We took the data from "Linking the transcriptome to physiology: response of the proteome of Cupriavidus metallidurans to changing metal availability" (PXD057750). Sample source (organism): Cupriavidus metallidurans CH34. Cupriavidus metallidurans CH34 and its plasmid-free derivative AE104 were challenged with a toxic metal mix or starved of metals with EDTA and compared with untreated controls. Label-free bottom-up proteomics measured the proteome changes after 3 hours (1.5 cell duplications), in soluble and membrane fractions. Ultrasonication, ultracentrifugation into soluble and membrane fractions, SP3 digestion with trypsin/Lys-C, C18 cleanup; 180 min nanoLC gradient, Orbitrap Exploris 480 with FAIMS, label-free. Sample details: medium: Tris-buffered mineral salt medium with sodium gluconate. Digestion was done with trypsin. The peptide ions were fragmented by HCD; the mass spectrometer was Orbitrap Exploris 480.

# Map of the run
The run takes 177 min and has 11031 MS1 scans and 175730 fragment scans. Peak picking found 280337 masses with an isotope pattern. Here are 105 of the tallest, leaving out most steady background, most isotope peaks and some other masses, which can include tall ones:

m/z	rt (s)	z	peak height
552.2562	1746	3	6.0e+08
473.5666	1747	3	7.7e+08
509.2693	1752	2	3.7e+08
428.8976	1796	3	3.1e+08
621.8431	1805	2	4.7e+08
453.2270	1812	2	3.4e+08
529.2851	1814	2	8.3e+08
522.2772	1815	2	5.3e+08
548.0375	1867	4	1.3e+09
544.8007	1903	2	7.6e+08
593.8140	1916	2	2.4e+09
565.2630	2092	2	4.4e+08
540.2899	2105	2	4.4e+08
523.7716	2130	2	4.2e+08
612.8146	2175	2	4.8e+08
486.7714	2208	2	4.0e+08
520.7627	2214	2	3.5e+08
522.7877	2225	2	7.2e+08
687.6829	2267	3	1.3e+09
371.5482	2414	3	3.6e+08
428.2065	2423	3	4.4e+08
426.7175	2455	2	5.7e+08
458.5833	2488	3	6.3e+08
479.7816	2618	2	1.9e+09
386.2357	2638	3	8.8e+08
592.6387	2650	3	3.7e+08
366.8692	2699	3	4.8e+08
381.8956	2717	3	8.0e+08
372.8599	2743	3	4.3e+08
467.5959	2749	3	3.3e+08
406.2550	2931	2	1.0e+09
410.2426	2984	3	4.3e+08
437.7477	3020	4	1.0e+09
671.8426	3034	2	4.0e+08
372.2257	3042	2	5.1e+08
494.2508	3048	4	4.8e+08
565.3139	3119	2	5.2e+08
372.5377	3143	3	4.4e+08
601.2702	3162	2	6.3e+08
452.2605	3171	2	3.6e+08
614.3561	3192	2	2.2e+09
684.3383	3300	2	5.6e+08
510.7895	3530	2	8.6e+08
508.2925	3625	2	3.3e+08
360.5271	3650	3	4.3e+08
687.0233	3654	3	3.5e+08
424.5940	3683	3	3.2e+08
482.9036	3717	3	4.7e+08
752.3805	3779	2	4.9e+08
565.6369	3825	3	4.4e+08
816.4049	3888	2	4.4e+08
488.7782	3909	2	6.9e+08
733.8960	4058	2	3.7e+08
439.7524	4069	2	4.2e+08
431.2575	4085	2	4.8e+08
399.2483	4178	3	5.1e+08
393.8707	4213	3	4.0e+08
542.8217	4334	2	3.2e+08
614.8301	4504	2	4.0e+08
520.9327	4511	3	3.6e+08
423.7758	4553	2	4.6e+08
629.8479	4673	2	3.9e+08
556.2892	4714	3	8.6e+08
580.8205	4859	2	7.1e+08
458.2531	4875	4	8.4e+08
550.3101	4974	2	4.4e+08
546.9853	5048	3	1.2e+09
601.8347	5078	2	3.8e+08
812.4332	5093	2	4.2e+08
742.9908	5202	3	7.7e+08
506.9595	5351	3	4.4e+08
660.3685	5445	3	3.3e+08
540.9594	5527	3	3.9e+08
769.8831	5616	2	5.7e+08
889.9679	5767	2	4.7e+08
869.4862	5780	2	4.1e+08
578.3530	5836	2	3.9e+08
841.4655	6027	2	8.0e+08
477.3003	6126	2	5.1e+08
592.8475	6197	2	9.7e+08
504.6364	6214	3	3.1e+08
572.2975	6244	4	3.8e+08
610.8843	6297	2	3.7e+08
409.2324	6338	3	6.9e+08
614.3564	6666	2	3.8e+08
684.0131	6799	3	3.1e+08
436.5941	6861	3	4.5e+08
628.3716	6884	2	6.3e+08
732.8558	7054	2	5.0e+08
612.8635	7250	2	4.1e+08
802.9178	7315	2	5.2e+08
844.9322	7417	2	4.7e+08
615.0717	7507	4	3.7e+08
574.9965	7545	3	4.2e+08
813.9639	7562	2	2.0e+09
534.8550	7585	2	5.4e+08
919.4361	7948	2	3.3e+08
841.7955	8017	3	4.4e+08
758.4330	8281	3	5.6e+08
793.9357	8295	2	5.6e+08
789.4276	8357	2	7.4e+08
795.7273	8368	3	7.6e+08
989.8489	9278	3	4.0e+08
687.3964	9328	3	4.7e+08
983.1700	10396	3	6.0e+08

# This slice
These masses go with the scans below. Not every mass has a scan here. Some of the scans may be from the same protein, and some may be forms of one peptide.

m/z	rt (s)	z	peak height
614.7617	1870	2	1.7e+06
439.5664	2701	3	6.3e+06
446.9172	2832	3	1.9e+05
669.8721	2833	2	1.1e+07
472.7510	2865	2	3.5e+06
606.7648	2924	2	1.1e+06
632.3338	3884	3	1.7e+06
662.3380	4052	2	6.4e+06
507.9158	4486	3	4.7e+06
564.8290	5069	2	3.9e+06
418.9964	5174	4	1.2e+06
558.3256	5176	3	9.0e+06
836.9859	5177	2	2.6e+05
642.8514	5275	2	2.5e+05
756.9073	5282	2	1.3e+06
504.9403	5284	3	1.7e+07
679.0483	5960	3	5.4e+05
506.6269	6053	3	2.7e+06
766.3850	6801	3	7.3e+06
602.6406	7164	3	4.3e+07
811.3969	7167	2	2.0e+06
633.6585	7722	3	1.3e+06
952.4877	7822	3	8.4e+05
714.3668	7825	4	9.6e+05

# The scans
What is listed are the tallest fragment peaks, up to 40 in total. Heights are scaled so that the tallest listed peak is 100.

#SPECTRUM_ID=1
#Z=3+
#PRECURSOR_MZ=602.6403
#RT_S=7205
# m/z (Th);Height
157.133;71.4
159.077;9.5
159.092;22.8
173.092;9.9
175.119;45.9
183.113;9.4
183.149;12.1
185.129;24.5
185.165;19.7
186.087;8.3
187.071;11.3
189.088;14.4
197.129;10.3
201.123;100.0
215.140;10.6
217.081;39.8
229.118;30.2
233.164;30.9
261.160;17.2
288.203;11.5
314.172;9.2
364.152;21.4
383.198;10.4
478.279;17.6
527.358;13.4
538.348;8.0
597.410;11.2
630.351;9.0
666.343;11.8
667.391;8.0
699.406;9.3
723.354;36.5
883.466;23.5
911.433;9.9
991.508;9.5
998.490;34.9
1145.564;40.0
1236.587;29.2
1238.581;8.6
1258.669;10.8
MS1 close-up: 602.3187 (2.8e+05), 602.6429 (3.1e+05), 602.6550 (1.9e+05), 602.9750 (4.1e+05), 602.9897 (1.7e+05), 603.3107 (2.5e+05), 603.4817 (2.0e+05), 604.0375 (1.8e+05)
Sequence: ALSEFLFDSEEHLIR (confidence 0.99)
Source protein: Chaperone protein ClpB (clpB, Q1LLY8)
Annotated peaks: 157.133 a2; 175.119 y1; 185.129 b2; 261.160 y4-NH3++; 288.203 y2; 364.152 int. SEF; 383.198 b4-H2O; 538.348 y4; 667.391 y5; 883.466 y7; 998.490 y8; 1145.564 y9

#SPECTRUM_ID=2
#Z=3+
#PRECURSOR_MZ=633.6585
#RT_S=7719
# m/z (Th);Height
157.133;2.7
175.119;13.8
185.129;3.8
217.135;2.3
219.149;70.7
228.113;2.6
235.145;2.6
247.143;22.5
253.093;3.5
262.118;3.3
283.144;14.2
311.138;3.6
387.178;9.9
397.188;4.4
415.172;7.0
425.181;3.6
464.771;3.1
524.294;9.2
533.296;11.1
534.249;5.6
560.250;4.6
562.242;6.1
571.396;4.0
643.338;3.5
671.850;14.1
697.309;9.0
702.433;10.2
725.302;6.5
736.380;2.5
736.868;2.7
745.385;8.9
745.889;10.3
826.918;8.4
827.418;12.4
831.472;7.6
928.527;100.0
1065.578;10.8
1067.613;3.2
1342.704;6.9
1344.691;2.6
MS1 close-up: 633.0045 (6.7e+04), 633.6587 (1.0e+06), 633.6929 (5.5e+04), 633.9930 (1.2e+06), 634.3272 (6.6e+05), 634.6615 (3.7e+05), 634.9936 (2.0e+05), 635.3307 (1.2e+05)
Sequence: unassigned

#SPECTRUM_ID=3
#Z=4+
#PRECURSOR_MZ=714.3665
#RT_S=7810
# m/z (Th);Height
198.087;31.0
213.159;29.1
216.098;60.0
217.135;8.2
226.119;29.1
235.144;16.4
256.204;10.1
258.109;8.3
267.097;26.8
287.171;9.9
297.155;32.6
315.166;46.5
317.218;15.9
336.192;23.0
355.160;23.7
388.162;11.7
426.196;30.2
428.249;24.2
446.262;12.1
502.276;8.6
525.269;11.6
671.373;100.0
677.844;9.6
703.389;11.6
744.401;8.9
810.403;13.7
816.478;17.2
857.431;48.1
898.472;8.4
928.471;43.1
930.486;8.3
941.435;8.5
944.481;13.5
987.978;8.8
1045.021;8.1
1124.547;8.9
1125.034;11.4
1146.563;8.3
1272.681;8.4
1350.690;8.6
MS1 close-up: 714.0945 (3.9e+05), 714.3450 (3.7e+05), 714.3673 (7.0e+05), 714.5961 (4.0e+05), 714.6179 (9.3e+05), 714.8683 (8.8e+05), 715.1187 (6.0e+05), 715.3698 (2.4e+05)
Sequence: NTVIVMTSNLGSHIIQSMAGEPQEAVK (confidence 0.90)
Source protein: Chaperone protein ClpB (clpB, Q1LLY8)
Annotated peaks: 198.087 b2-H2O; 213.159 int. VI; 216.098 b2; 226.119 int. PQ; 258.109 int. QE; 287.171 a3; 297.155 b3-H2O; 315.166 b3; 317.218 y3; 336.192 y6++; 355.160 int. EPQ; 426.196 int. PQEA; 428.249 b4; 446.262 y4; 525.269 int. PQEAV; 671.373 y6; 677.844 b13++; 810.403 y15-H2O++; 857.431 y8; 898.472 b17++; 928.471 y9

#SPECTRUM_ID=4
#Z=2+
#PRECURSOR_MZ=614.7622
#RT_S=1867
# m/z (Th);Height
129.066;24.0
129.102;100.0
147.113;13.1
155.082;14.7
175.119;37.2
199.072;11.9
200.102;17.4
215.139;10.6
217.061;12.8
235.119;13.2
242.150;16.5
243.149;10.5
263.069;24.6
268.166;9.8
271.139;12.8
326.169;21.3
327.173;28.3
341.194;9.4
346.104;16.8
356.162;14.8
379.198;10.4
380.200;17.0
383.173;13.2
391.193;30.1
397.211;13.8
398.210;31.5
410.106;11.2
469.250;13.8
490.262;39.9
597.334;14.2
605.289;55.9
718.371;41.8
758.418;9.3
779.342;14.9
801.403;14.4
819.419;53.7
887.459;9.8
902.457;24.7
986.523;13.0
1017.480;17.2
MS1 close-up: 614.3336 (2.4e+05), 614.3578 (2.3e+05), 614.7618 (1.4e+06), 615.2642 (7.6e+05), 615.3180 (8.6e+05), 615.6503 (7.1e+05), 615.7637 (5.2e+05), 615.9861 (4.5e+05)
Sequence: M[+15.9949]DM[+15.9949]TLDVSER (confidence 0.99)
Source protein: Chaperone protein ClpB (clpB, Q1LLY8)
Annotated peaks: 175.119 y1; 199.072 b2-CH4SO; 263.069 b2; 346.104 b3-CH4SO; 391.193 y3; 410.106 b3; 490.262 y4; 605.289 y5; 718.371 y6; 801.403 y7-H2O; 819.419 y7; 902.457 y8-CH4SO; 1017.480 y9-CH4SO

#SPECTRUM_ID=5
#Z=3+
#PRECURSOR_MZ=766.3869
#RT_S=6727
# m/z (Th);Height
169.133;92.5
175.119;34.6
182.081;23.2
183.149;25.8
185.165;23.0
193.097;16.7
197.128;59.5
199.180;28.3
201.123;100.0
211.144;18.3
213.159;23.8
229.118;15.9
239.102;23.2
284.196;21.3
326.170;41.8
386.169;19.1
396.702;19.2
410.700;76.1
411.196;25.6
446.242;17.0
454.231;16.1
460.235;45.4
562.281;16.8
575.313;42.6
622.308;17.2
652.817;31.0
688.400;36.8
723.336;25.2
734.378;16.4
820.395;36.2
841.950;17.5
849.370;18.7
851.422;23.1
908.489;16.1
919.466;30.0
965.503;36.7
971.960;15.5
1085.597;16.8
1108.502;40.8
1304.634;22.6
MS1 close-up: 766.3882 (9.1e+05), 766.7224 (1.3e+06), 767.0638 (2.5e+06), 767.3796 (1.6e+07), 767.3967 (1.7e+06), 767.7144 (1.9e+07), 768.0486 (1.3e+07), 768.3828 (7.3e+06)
Sequence: LIGAPPGYVGYDEGGYLTEAVR (confidence 0.90)
Source protein: Chaperone protein ClpB (clpB, Q1LLY8)
Annotated peaks: 175.119 y1; 199.180 a2; 284.196 b3; 575.313 y5; 688.400 y6; 908.489 y8; 965.503 y9; 971.960 y18++

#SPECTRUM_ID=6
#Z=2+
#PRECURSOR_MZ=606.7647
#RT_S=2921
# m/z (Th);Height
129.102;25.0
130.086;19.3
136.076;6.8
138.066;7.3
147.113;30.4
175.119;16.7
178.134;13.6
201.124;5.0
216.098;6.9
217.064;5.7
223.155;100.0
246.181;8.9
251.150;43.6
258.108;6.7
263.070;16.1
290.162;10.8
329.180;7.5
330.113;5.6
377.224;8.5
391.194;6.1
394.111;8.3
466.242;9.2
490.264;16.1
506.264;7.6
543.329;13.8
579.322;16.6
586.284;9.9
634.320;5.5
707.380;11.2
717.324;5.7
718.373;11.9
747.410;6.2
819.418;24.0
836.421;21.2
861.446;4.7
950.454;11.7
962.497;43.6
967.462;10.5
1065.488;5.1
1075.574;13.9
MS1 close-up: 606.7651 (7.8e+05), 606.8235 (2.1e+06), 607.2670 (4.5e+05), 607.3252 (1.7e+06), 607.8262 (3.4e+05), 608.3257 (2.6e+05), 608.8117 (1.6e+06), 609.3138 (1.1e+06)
Compared with scan 4, the neutral mass is about 16.00 Da lighter. Recurring here: scan 4's b2, y1, y3, y4, y6 and y7. Shifted by that mass: scan 4's b3 to 394.111.
Sequence: M[+15.9949]DMTLDVSER (confidence 0.99)
Source protein: Chaperone protein ClpB (clpB, Q1LLY8)
Annotated peaks: 175.119 y1; 263.070 b2; 330.113 b3-CH4SO; 391.194 y3; 394.111 b3; 490.264 y4; 718.373 y6; 819.418 y7; 950.454 y8; 1065.488 y9
Likely co-fragmented peptide: HITNLQEMVK (2+), giving 147.113 y1; 246.181 y2; 251.150 b2; 377.224 y3; 466.242 b4; 506.264 y4; 579.322 b5; 634.320 y5; 707.380 b6; 747.410 y6; 836.421 b7; 861.446 y7; 962.497 y8; 967.462 b8; 1075.574 y9

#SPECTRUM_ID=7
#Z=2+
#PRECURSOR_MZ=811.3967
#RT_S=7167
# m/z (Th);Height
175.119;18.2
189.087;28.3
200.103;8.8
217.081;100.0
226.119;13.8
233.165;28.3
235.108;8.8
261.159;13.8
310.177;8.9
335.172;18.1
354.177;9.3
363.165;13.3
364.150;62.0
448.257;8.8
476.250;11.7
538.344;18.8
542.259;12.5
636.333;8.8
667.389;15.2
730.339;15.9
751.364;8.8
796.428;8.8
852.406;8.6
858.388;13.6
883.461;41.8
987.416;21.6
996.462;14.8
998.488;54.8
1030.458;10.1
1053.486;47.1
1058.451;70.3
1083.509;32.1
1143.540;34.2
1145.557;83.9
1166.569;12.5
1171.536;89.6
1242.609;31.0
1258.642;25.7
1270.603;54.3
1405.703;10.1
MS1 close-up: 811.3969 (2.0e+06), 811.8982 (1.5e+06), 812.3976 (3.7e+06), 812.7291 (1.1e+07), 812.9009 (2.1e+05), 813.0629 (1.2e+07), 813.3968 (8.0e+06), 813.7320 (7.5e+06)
Compared with scan 1, this peptide measures about 184.12 Da lighter. The peaks in common include that scan's y1, y4, y5, y7, y8 and y9.
Sequence: SEFLFDSEEHLIR (confidence 0.99)
Source protein: Chaperone protein ClpB (clpB, Q1LLY8)
Annotated peaks: 175.119 y1; 189.087 a2; 217.081 b2; 233.165 int. FL-CO; 261.159 int. FL; 364.150 b3; 538.344 y4; 667.389 y5; 796.428 y6; 883.461 y7; 998.488 y8; 1145.557 y9; 1258.642 y10; 1405.703 y11

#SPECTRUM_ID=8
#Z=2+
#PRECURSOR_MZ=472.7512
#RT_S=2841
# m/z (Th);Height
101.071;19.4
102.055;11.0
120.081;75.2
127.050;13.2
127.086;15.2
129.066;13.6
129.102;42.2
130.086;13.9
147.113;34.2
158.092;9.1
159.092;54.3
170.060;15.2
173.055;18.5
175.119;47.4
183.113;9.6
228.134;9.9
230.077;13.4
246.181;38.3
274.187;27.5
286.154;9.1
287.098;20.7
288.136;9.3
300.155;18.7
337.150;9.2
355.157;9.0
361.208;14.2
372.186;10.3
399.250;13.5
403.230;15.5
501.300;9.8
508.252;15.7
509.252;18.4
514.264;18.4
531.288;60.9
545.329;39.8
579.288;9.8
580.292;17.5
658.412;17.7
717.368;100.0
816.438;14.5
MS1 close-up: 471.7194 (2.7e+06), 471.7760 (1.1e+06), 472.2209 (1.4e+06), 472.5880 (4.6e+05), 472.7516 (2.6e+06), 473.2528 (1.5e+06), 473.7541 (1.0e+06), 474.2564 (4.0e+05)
Sequence: GAVWQEVR (confidence 0.99)
Source protein: Chaperone protein ClpB (clpB, Q1LLY8)
Annotated peaks: 101.071 a2; 102.055 Imm-E; 129.066 b2; 158.092 y1-NH3; 159.092 Imm-W; 175.119 y1; 228.134 b3; 274.187 y2; 286.154 int. VW; 403.230 y3; 514.264 y4-NH3; 531.288 y4; 717.368 y5; 816.438 y6

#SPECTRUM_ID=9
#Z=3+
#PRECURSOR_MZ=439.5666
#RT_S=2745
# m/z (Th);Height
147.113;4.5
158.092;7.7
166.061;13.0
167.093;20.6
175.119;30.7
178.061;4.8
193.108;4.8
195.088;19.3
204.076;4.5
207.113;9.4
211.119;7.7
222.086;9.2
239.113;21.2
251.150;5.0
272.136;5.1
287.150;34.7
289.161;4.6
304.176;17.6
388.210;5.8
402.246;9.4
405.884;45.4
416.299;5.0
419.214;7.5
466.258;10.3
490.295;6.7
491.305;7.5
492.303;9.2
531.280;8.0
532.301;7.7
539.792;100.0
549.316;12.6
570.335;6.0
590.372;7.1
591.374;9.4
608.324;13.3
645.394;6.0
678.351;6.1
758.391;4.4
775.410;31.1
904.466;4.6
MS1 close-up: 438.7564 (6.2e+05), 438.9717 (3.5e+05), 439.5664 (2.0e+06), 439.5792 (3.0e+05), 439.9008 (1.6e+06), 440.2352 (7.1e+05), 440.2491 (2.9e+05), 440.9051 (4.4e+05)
Sequence: THFRPEFLNR (confidence 0.99)
Source protein: Chaperone protein ClpB (clpB, Q1LLY8)
Annotated peaks: 158.092 y1-NH3; 175.119 y1; 211.119 a2; 239.113 b2; 272.136 y2-NH3; 289.161 y2; 304.176 int. FR; 388.210 y6++; 402.246 y3; 405.884 y9+++; 466.258 y7++; 531.280 y8-NH3++; 539.792 y8++; 549.316 y4; 608.324 y9++; 678.351 y5; 775.410 y6

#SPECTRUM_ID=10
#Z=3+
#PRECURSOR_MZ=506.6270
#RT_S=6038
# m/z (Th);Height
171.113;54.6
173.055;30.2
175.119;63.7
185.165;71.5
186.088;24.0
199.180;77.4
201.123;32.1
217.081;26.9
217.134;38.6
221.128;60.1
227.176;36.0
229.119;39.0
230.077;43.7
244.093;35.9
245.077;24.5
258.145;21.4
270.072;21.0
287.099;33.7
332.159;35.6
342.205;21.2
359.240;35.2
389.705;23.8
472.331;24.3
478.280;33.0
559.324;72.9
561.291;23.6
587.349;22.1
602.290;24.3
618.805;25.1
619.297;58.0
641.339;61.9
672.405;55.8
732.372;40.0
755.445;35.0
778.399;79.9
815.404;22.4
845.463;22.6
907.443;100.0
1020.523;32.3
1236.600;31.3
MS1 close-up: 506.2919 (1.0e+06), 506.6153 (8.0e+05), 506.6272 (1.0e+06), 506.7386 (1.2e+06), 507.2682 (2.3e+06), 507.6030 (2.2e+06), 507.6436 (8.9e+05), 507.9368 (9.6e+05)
Sequence: KPYAVILLDEVEK at M+1 (confidence 0.90)
Source protein: Chaperone protein ClpB (clpB, Q1LLY8)
Annotated peaks: 258.145 y2-H2O; 559.324 b5; 619.297 y5; 672.405 b6; 732.372 y6; 845.463 y7

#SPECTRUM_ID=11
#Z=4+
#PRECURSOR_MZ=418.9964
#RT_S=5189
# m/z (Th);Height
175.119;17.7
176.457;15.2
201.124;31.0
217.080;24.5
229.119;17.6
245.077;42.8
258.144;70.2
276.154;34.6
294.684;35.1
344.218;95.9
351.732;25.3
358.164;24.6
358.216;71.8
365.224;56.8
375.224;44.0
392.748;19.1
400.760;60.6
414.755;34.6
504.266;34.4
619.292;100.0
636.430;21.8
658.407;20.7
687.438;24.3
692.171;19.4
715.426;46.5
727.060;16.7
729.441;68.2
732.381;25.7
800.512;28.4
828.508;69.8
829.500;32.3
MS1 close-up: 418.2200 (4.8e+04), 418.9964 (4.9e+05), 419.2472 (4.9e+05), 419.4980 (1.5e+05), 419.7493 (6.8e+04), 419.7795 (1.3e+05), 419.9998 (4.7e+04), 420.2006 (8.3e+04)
Sequence: RKPYAVILLDEVEK (confidence 0.99)
Source protein: Chaperone protein ClpB (clpB, Q1LLY8)
Annotated peaks: 201.124 int. LD-CO; 217.080 int. DE-CO; 229.119 int. LD; 245.077 int. DE; 258.144 y2-H2O; 276.154 y2; 358.216 b6++; 375.224 y3; 414.755 b7++; 504.266 y4; 619.292 y5; 715.426 b6; 732.381 y6; 800.512 a7; 828.508 b7

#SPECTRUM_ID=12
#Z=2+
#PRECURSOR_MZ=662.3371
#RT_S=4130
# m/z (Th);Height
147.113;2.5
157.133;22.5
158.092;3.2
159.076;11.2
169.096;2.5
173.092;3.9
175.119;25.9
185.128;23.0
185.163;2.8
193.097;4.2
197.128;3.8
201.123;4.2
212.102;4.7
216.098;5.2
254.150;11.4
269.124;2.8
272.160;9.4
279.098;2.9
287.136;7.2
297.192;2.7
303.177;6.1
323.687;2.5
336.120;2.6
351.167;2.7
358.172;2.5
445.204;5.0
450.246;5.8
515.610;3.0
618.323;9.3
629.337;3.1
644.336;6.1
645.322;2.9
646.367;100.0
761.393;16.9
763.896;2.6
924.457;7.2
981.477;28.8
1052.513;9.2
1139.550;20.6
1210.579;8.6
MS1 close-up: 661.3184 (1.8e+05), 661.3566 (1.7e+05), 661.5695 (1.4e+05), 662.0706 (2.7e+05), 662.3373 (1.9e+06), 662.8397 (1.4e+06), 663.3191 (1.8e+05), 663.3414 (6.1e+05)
Sequence: IASAGYDPVFGAR (confidence 0.99)
Source protein: Chaperone protein ClpB (clpB, Q1LLY8)
Annotated peaks: 157.133 a2; 158.092 y1-NH3; 159.076 int. AS; 175.119 y1; 185.128 b2; 197.128 int. PV; 216.098 int. SAG; 254.150 b3-H2O; 272.160 b3; 279.098 int. YD; 287.136 int. ASAG; 303.177 y3; 323.687 y6++; 336.120 int. GYD; 450.246 y4; 629.337 y6-NH3; 646.367 y6; 761.393 y7; 924.457 y8; 981.477 y9; 1052.513 y10; 1139.550 y11; 1210.579 y12

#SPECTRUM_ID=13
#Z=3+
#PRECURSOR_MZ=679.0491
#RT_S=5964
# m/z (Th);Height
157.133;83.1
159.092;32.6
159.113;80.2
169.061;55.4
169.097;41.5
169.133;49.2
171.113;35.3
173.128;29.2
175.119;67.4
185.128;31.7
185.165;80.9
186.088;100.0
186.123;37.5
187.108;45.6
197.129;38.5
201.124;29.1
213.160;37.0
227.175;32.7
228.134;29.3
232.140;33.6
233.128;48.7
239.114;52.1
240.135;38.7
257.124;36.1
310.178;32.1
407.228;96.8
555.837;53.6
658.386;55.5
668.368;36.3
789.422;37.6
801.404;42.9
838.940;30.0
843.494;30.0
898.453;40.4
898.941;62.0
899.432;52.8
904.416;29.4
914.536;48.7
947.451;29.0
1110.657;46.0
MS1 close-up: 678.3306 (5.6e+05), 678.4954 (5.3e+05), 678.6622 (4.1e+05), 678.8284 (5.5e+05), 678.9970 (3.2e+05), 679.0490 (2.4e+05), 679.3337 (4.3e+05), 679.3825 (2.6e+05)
Sequence: AIQQQIENPVAK[+57.0215]AILEGR (confidence 0.40); something else (confidence 0.60)
Source protein: Chaperone protein ClpB (clpB, Q1LLY8), if the peptide is right
Annotated peaks: 157.133 a2; 175.119 y1; 185.128 b2; 232.140 y2; 555.837 y10++; 658.386 y6; 668.368 y12-H2O++; 789.422 y14-NH3++; 843.494 y7; 914.536 y8; 1110.657 y10

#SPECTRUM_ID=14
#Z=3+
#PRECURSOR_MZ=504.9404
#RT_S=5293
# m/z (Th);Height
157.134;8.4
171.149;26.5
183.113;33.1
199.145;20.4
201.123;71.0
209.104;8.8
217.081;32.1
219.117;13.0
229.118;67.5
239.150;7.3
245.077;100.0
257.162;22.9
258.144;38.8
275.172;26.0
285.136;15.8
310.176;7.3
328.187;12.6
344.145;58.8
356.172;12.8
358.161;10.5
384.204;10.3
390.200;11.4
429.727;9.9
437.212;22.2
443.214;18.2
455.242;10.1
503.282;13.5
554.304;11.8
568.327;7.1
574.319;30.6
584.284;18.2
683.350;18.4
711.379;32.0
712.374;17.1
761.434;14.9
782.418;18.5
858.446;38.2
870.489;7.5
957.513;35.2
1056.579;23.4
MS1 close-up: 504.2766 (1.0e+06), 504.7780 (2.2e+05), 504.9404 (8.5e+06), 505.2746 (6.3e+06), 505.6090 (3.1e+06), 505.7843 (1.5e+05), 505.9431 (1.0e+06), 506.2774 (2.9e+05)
Sequence: IDEVVVFHALDQK (confidence 0.99)
Source protein: Chaperone protein ClpB (clpB, Q1LLY8)
Annotated peaks: 171.149 int. VV-CO; 199.145 int. VV; 201.123 a2; 209.104 int. HA; 217.081 int. DE-CO; 229.118 b2; 245.077 int. DE; 257.162 y2-H2O; 258.144 y2-NH3; 275.172 y2; 285.136 int. FH; 310.176 int. EVV-H2O; 328.187 int. EVV; 344.145 int. DEV; 356.172 int. FHA; 358.161 b3; 384.204 int. VFH; 390.200 y3; 429.727 y7++; 437.212 int. HALD; 443.214 int. DEVV; 455.242 int. VFHA; 503.282 y4; 574.319 y5; 711.379 y6; 858.446 y7; 957.513 y8; 1056.579 y9

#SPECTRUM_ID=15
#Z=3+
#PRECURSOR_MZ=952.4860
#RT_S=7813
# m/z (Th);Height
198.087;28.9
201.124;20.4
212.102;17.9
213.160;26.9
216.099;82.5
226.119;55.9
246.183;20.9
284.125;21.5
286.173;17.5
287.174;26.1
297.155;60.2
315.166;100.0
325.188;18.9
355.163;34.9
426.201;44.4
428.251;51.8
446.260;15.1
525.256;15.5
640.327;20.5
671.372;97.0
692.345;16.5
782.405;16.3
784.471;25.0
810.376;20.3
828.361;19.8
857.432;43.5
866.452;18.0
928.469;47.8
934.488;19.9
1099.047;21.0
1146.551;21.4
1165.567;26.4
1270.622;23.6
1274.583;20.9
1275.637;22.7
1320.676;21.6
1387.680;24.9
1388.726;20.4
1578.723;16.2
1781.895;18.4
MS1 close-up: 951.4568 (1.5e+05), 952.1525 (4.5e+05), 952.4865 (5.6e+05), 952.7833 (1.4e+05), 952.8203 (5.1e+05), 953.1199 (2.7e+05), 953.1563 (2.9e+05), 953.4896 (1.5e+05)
Sequence: NTVIVMTSNLGSHIIQSMAGEPQEAVK at M+1 (confidence 0.99)
Source protein: Chaperone protein ClpB (clpB, Q1LLY8)
Annotated peaks: 198.087 b2-H2O; 201.124 int. TV; 213.160 int. VI; 216.099 b2; 226.119 int. PQ; 246.183 y2; 284.125 int. GEP; 287.174 a3; 297.155 b3-H2O; 315.166 b3; 355.163 int. EPQ; 426.201 int. PQEA; 428.251 b4; 446.260 y4; 671.372 y6; 782.405 y7-H2O; 857.432 y8; 928.469 y9; 1099.047 y21++; 1146.551 y11; 1270.622 y24++; 1274.583 y12; 1387.680 y13; 1781.895 y17

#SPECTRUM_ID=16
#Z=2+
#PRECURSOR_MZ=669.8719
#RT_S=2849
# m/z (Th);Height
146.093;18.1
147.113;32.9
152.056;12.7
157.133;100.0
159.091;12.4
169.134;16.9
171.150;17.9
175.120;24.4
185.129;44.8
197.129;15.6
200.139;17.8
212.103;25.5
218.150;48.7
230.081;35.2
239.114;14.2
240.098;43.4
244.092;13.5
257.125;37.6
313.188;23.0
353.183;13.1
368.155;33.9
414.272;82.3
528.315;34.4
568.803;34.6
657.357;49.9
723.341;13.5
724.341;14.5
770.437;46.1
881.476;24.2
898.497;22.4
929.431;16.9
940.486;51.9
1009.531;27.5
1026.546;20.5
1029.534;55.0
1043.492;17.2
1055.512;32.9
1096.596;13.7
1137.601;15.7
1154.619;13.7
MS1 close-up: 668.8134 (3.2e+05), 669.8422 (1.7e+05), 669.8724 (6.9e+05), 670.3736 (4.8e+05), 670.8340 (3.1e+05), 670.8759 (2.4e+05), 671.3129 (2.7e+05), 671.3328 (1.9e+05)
Sequence: AIQQQIENPVAK (confidence 0.99)
Source protein: Chaperone protein ClpB (clpB, Q1LLY8)
Annotated peaks: 147.113 y1; 157.133 a2; 169.134 int. PV-CO; 185.129 b2; 197.129 int. PV; 200.139 y2-H2O; 212.103 int. NP; 218.150 y2; 244.092 int. EN; 257.125 int. QQ; 313.188 b3; 414.272 y4; 528.315 y5; 568.803 y10-H2O++; 657.357 y6; 770.437 y7; 881.476 y8-NH3; 898.497 y8; 1009.531 y9-NH3; 1137.601 y10-NH3; 1154.619 y10

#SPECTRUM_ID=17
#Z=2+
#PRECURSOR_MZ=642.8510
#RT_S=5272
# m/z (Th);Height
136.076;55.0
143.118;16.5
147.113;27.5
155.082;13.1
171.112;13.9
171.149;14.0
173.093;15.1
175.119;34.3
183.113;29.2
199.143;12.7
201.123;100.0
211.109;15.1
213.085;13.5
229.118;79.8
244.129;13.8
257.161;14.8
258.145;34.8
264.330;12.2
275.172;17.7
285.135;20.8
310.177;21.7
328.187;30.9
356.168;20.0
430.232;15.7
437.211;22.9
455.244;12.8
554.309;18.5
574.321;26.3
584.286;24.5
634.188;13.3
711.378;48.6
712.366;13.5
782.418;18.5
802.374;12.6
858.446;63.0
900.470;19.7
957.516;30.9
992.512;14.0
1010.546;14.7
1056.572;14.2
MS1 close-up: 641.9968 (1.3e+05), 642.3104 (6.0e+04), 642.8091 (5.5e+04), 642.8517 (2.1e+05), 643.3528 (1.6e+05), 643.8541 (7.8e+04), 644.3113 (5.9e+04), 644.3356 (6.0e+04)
Compared with scan 14, this peptide measures about 228.11 Da lighter. Recurring here: scan 14's y2, y7, y8 and y9.
Sequence: EVVVFHALDQK (confidence 0.99)
Source protein: Chaperone protein ClpB (clpB, Q1LLY8)
Annotated peaks: 147.113 y1; 171.149 int. VV-CO; 199.143 int. VV; 201.123 a2; 211.109 b2-H2O; 229.118 b2; 257.161 y2-H2O; 258.145 y2-NH3; 275.172 y2; 285.135 int. FH; 310.177 b3-H2O; 328.187 b3; 356.168 int. FHA; 437.211 int. HALD; 574.321 b5; 711.378 b6; 782.418 b7; 858.446 y7; 957.516 y8; 992.512 b9-H2O; 1056.572 y9

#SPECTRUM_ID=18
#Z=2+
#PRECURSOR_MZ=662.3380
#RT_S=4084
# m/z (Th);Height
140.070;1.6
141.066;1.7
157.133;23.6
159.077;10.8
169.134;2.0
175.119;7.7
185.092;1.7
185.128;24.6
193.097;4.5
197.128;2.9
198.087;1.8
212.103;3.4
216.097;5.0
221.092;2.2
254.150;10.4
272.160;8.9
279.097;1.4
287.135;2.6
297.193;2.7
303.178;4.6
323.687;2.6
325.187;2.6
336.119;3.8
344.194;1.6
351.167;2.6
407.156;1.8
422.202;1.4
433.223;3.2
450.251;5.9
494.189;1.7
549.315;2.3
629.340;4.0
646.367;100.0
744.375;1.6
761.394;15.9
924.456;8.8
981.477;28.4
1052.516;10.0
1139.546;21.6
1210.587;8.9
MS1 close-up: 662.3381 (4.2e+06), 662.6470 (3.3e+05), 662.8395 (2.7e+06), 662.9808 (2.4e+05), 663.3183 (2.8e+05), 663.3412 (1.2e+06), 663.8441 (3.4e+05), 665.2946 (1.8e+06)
Same precursor as scan 12. Shared peaks include scan 12's y6, y6++, y7, y8, y9, y10, y11 and y12.
Sequence: IASAGYDPVFGAR (confidence 0.99)
Source protein: Chaperone protein ClpB (clpB, Q1LLY8)
Annotated peaks: 141.066 int. AS-H2O; 157.133 a2; 159.077 int. AS; 169.134 int. PV-CO; 175.119 y1; 185.128 b2; 193.097 int. GY-CO; 197.128 int. PV; 198.087 int. SAG-H2O; 216.097 int. SAG; 221.092 int. GY; 254.150 b3-H2O; 272.160 b3; 279.097 int. YD; 287.135 int. ASAG; 303.178 y3; 323.687 y6++; 325.187 b4-H2O; 336.119 int. GYD; 344.194 int. PVF; 407.156 int. AGYD; 433.223 y4-NH3; 450.251 y4; 549.315 y5; 629.340 y6-NH3; 646.367 y6; 744.375 y7-NH3; 761.394 y7; 924.456 y8; 981.477 y9; 1052.516 y10; 1139.546 y11; 1210.587 y12

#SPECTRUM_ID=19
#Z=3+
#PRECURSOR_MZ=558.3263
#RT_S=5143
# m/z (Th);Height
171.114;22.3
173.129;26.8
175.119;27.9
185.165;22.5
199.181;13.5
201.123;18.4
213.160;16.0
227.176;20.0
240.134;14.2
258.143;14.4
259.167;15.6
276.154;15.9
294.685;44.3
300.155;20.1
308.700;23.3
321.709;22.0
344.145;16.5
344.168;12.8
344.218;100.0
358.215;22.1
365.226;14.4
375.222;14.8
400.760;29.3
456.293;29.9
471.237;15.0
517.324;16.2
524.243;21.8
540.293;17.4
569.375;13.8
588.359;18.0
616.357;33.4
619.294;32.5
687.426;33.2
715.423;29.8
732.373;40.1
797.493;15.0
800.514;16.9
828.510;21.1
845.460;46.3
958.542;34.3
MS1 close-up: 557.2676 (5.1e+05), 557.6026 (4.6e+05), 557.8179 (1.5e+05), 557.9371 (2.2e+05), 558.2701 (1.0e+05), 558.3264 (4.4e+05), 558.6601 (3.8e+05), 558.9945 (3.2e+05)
The same neutral mass as scan 11, at another charge. Recurring here: that scan's b6, b6++, b7, y2, y3, y5 and y6.
Sequence: RKPYAVILLDEVEK (confidence 0.99)
Source protein: Chaperone protein ClpB (clpB, Q1LLY8)
Annotated peaks: 258.143 y2-H2O; 276.154 y2; 344.145 int. DEV; 358.215 b6++; 365.226 b3-NH3; 375.222 y3; 588.359 a5; 616.357 b5; 619.294 y5; 687.426 a6; 715.423 b6; 732.373 y6; 800.514 a7; 828.510 b7; 845.460 y7; 958.542 y8

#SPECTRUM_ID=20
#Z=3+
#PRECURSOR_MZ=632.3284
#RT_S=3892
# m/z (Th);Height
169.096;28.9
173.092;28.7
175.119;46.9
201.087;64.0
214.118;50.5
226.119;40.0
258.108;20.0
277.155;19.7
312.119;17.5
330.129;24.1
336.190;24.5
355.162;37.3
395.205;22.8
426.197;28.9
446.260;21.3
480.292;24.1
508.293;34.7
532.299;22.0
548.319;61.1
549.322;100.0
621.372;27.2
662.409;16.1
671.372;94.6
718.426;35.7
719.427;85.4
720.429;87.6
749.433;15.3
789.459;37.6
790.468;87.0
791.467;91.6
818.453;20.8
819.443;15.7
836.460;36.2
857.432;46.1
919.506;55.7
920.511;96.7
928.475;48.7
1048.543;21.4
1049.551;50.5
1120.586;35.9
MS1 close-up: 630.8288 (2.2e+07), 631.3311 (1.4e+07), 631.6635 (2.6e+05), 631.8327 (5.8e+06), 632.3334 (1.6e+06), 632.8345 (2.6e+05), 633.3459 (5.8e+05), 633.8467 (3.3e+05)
Against scan 3, this peptide measures about 959.47 Da lighter. Recurring here: scan 3's y4, y6, y6++, y8 and y9.
Sequence: LGSHIIQSMAGEPQEAVK (confidence 0.99)
Source protein: Chaperone protein ClpB (clpB, Q1LLY8)
Annotated peaks: 258.108 int. AGE; 336.190 y6++; 355.162 int. EPQ; 395.205 b4; 426.197 int. PQEA; 446.260 y4; 480.292 a5; 508.293 b5; 621.372 b6; 671.372 y6; 749.433 b7; 818.453 b8-H2O; 819.443 b8-NH3; 836.460 b8; 857.432 y8; 928.475 y9

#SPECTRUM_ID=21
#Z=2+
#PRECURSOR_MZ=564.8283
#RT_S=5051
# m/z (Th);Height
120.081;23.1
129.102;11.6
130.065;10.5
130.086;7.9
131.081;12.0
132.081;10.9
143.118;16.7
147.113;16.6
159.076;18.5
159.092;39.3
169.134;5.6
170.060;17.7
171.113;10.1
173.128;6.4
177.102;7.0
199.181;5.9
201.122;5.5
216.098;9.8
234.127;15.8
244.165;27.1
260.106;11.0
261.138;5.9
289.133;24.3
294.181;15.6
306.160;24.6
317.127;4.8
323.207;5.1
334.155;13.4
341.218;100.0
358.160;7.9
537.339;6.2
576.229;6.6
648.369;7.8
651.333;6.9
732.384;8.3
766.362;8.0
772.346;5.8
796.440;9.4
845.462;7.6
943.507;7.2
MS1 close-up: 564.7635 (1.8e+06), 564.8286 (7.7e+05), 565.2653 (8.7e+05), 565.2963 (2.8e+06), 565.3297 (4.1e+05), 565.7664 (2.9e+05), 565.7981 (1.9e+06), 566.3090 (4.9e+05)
Against scan 19, this peptide measures about 544.32 Da lighter. Shared peaks include scan 19's y6 and y7. Shifted by that mass: that scan's b6 to 171.113 (b2 here).
Sequence: AVILLDEVEK (confidence 0.80); something else (confidence 0.20)
Source protein: Chaperone protein ClpB (clpB, Q1LLY8), if the peptide is right
Annotated peaks: 129.102 y1-H2O; 130.086 y1-NH3; 143.118 a2; 147.113 y1; 171.113 b2; 732.384 y6; 845.462 y7

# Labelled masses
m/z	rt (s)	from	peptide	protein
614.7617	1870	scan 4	M[+15.9949]DM[+15.9949]TLDVSER	clpB
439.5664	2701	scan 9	THFRPEFLNR	clpB
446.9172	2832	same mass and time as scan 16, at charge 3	AIQQQIENPVAK	clpB
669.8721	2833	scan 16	AIQQQIENPVAK	clpB
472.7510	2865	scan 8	GAVWQEVR	clpB
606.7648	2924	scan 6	M[+15.9949]DMTLDVSER	clpB
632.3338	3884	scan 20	LGSHIIQSMAGEPQEAVK	clpB
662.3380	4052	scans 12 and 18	IASAGYDPVFGAR	clpB
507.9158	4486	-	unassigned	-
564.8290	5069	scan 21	AVILLDEVEK (uncertain)	clpB, if the peptide is right
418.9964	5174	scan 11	RKPYAVILLDEVEK	clpB
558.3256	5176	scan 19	RKPYAVILLDEVEK	clpB
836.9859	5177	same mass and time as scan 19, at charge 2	RKPYAVILLDEVEK	clpB
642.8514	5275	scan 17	EVVVFHALDQK	clpB
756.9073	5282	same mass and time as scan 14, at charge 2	IDEVVVFHALDQK	clpB
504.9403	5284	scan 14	IDEVVVFHALDQK	clpB
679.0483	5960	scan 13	AIQQQIENPVAK[+57.0215]AILEGR (only a guess)	clpB, if the peptide is right
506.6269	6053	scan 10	KPYAVILLDEVEK at M+1	clpB
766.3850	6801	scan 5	LIGAPPGYVGYDEGGYLTEAVR	clpB
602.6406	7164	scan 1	ALSEFLFDSEEHLIR	clpB
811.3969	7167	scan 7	SEFLFDSEEHLIR	clpB
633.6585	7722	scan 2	unassigned	-
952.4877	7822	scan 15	NTVIVMTSNLGSHIIQSMAGEPQEAVK at M+1	clpB
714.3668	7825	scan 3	NTVIVMTSNLGSHIIQSMAGEPQEAVK	clpB

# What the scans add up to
- Scans 1, 3, 4, 5, 6, 7, 8, 9, 10, 11, 12, 14, 15, 16, 17, 18, 19 and 20: 14 peptides of Chaperone protein ClpB (clpB, Q1LLY8). These scans cover residues 620-634, 649-684, 714-771, 791-800, 805-817 and 822-833 of its 862 residues. Scans 13 and 21 may belong here too.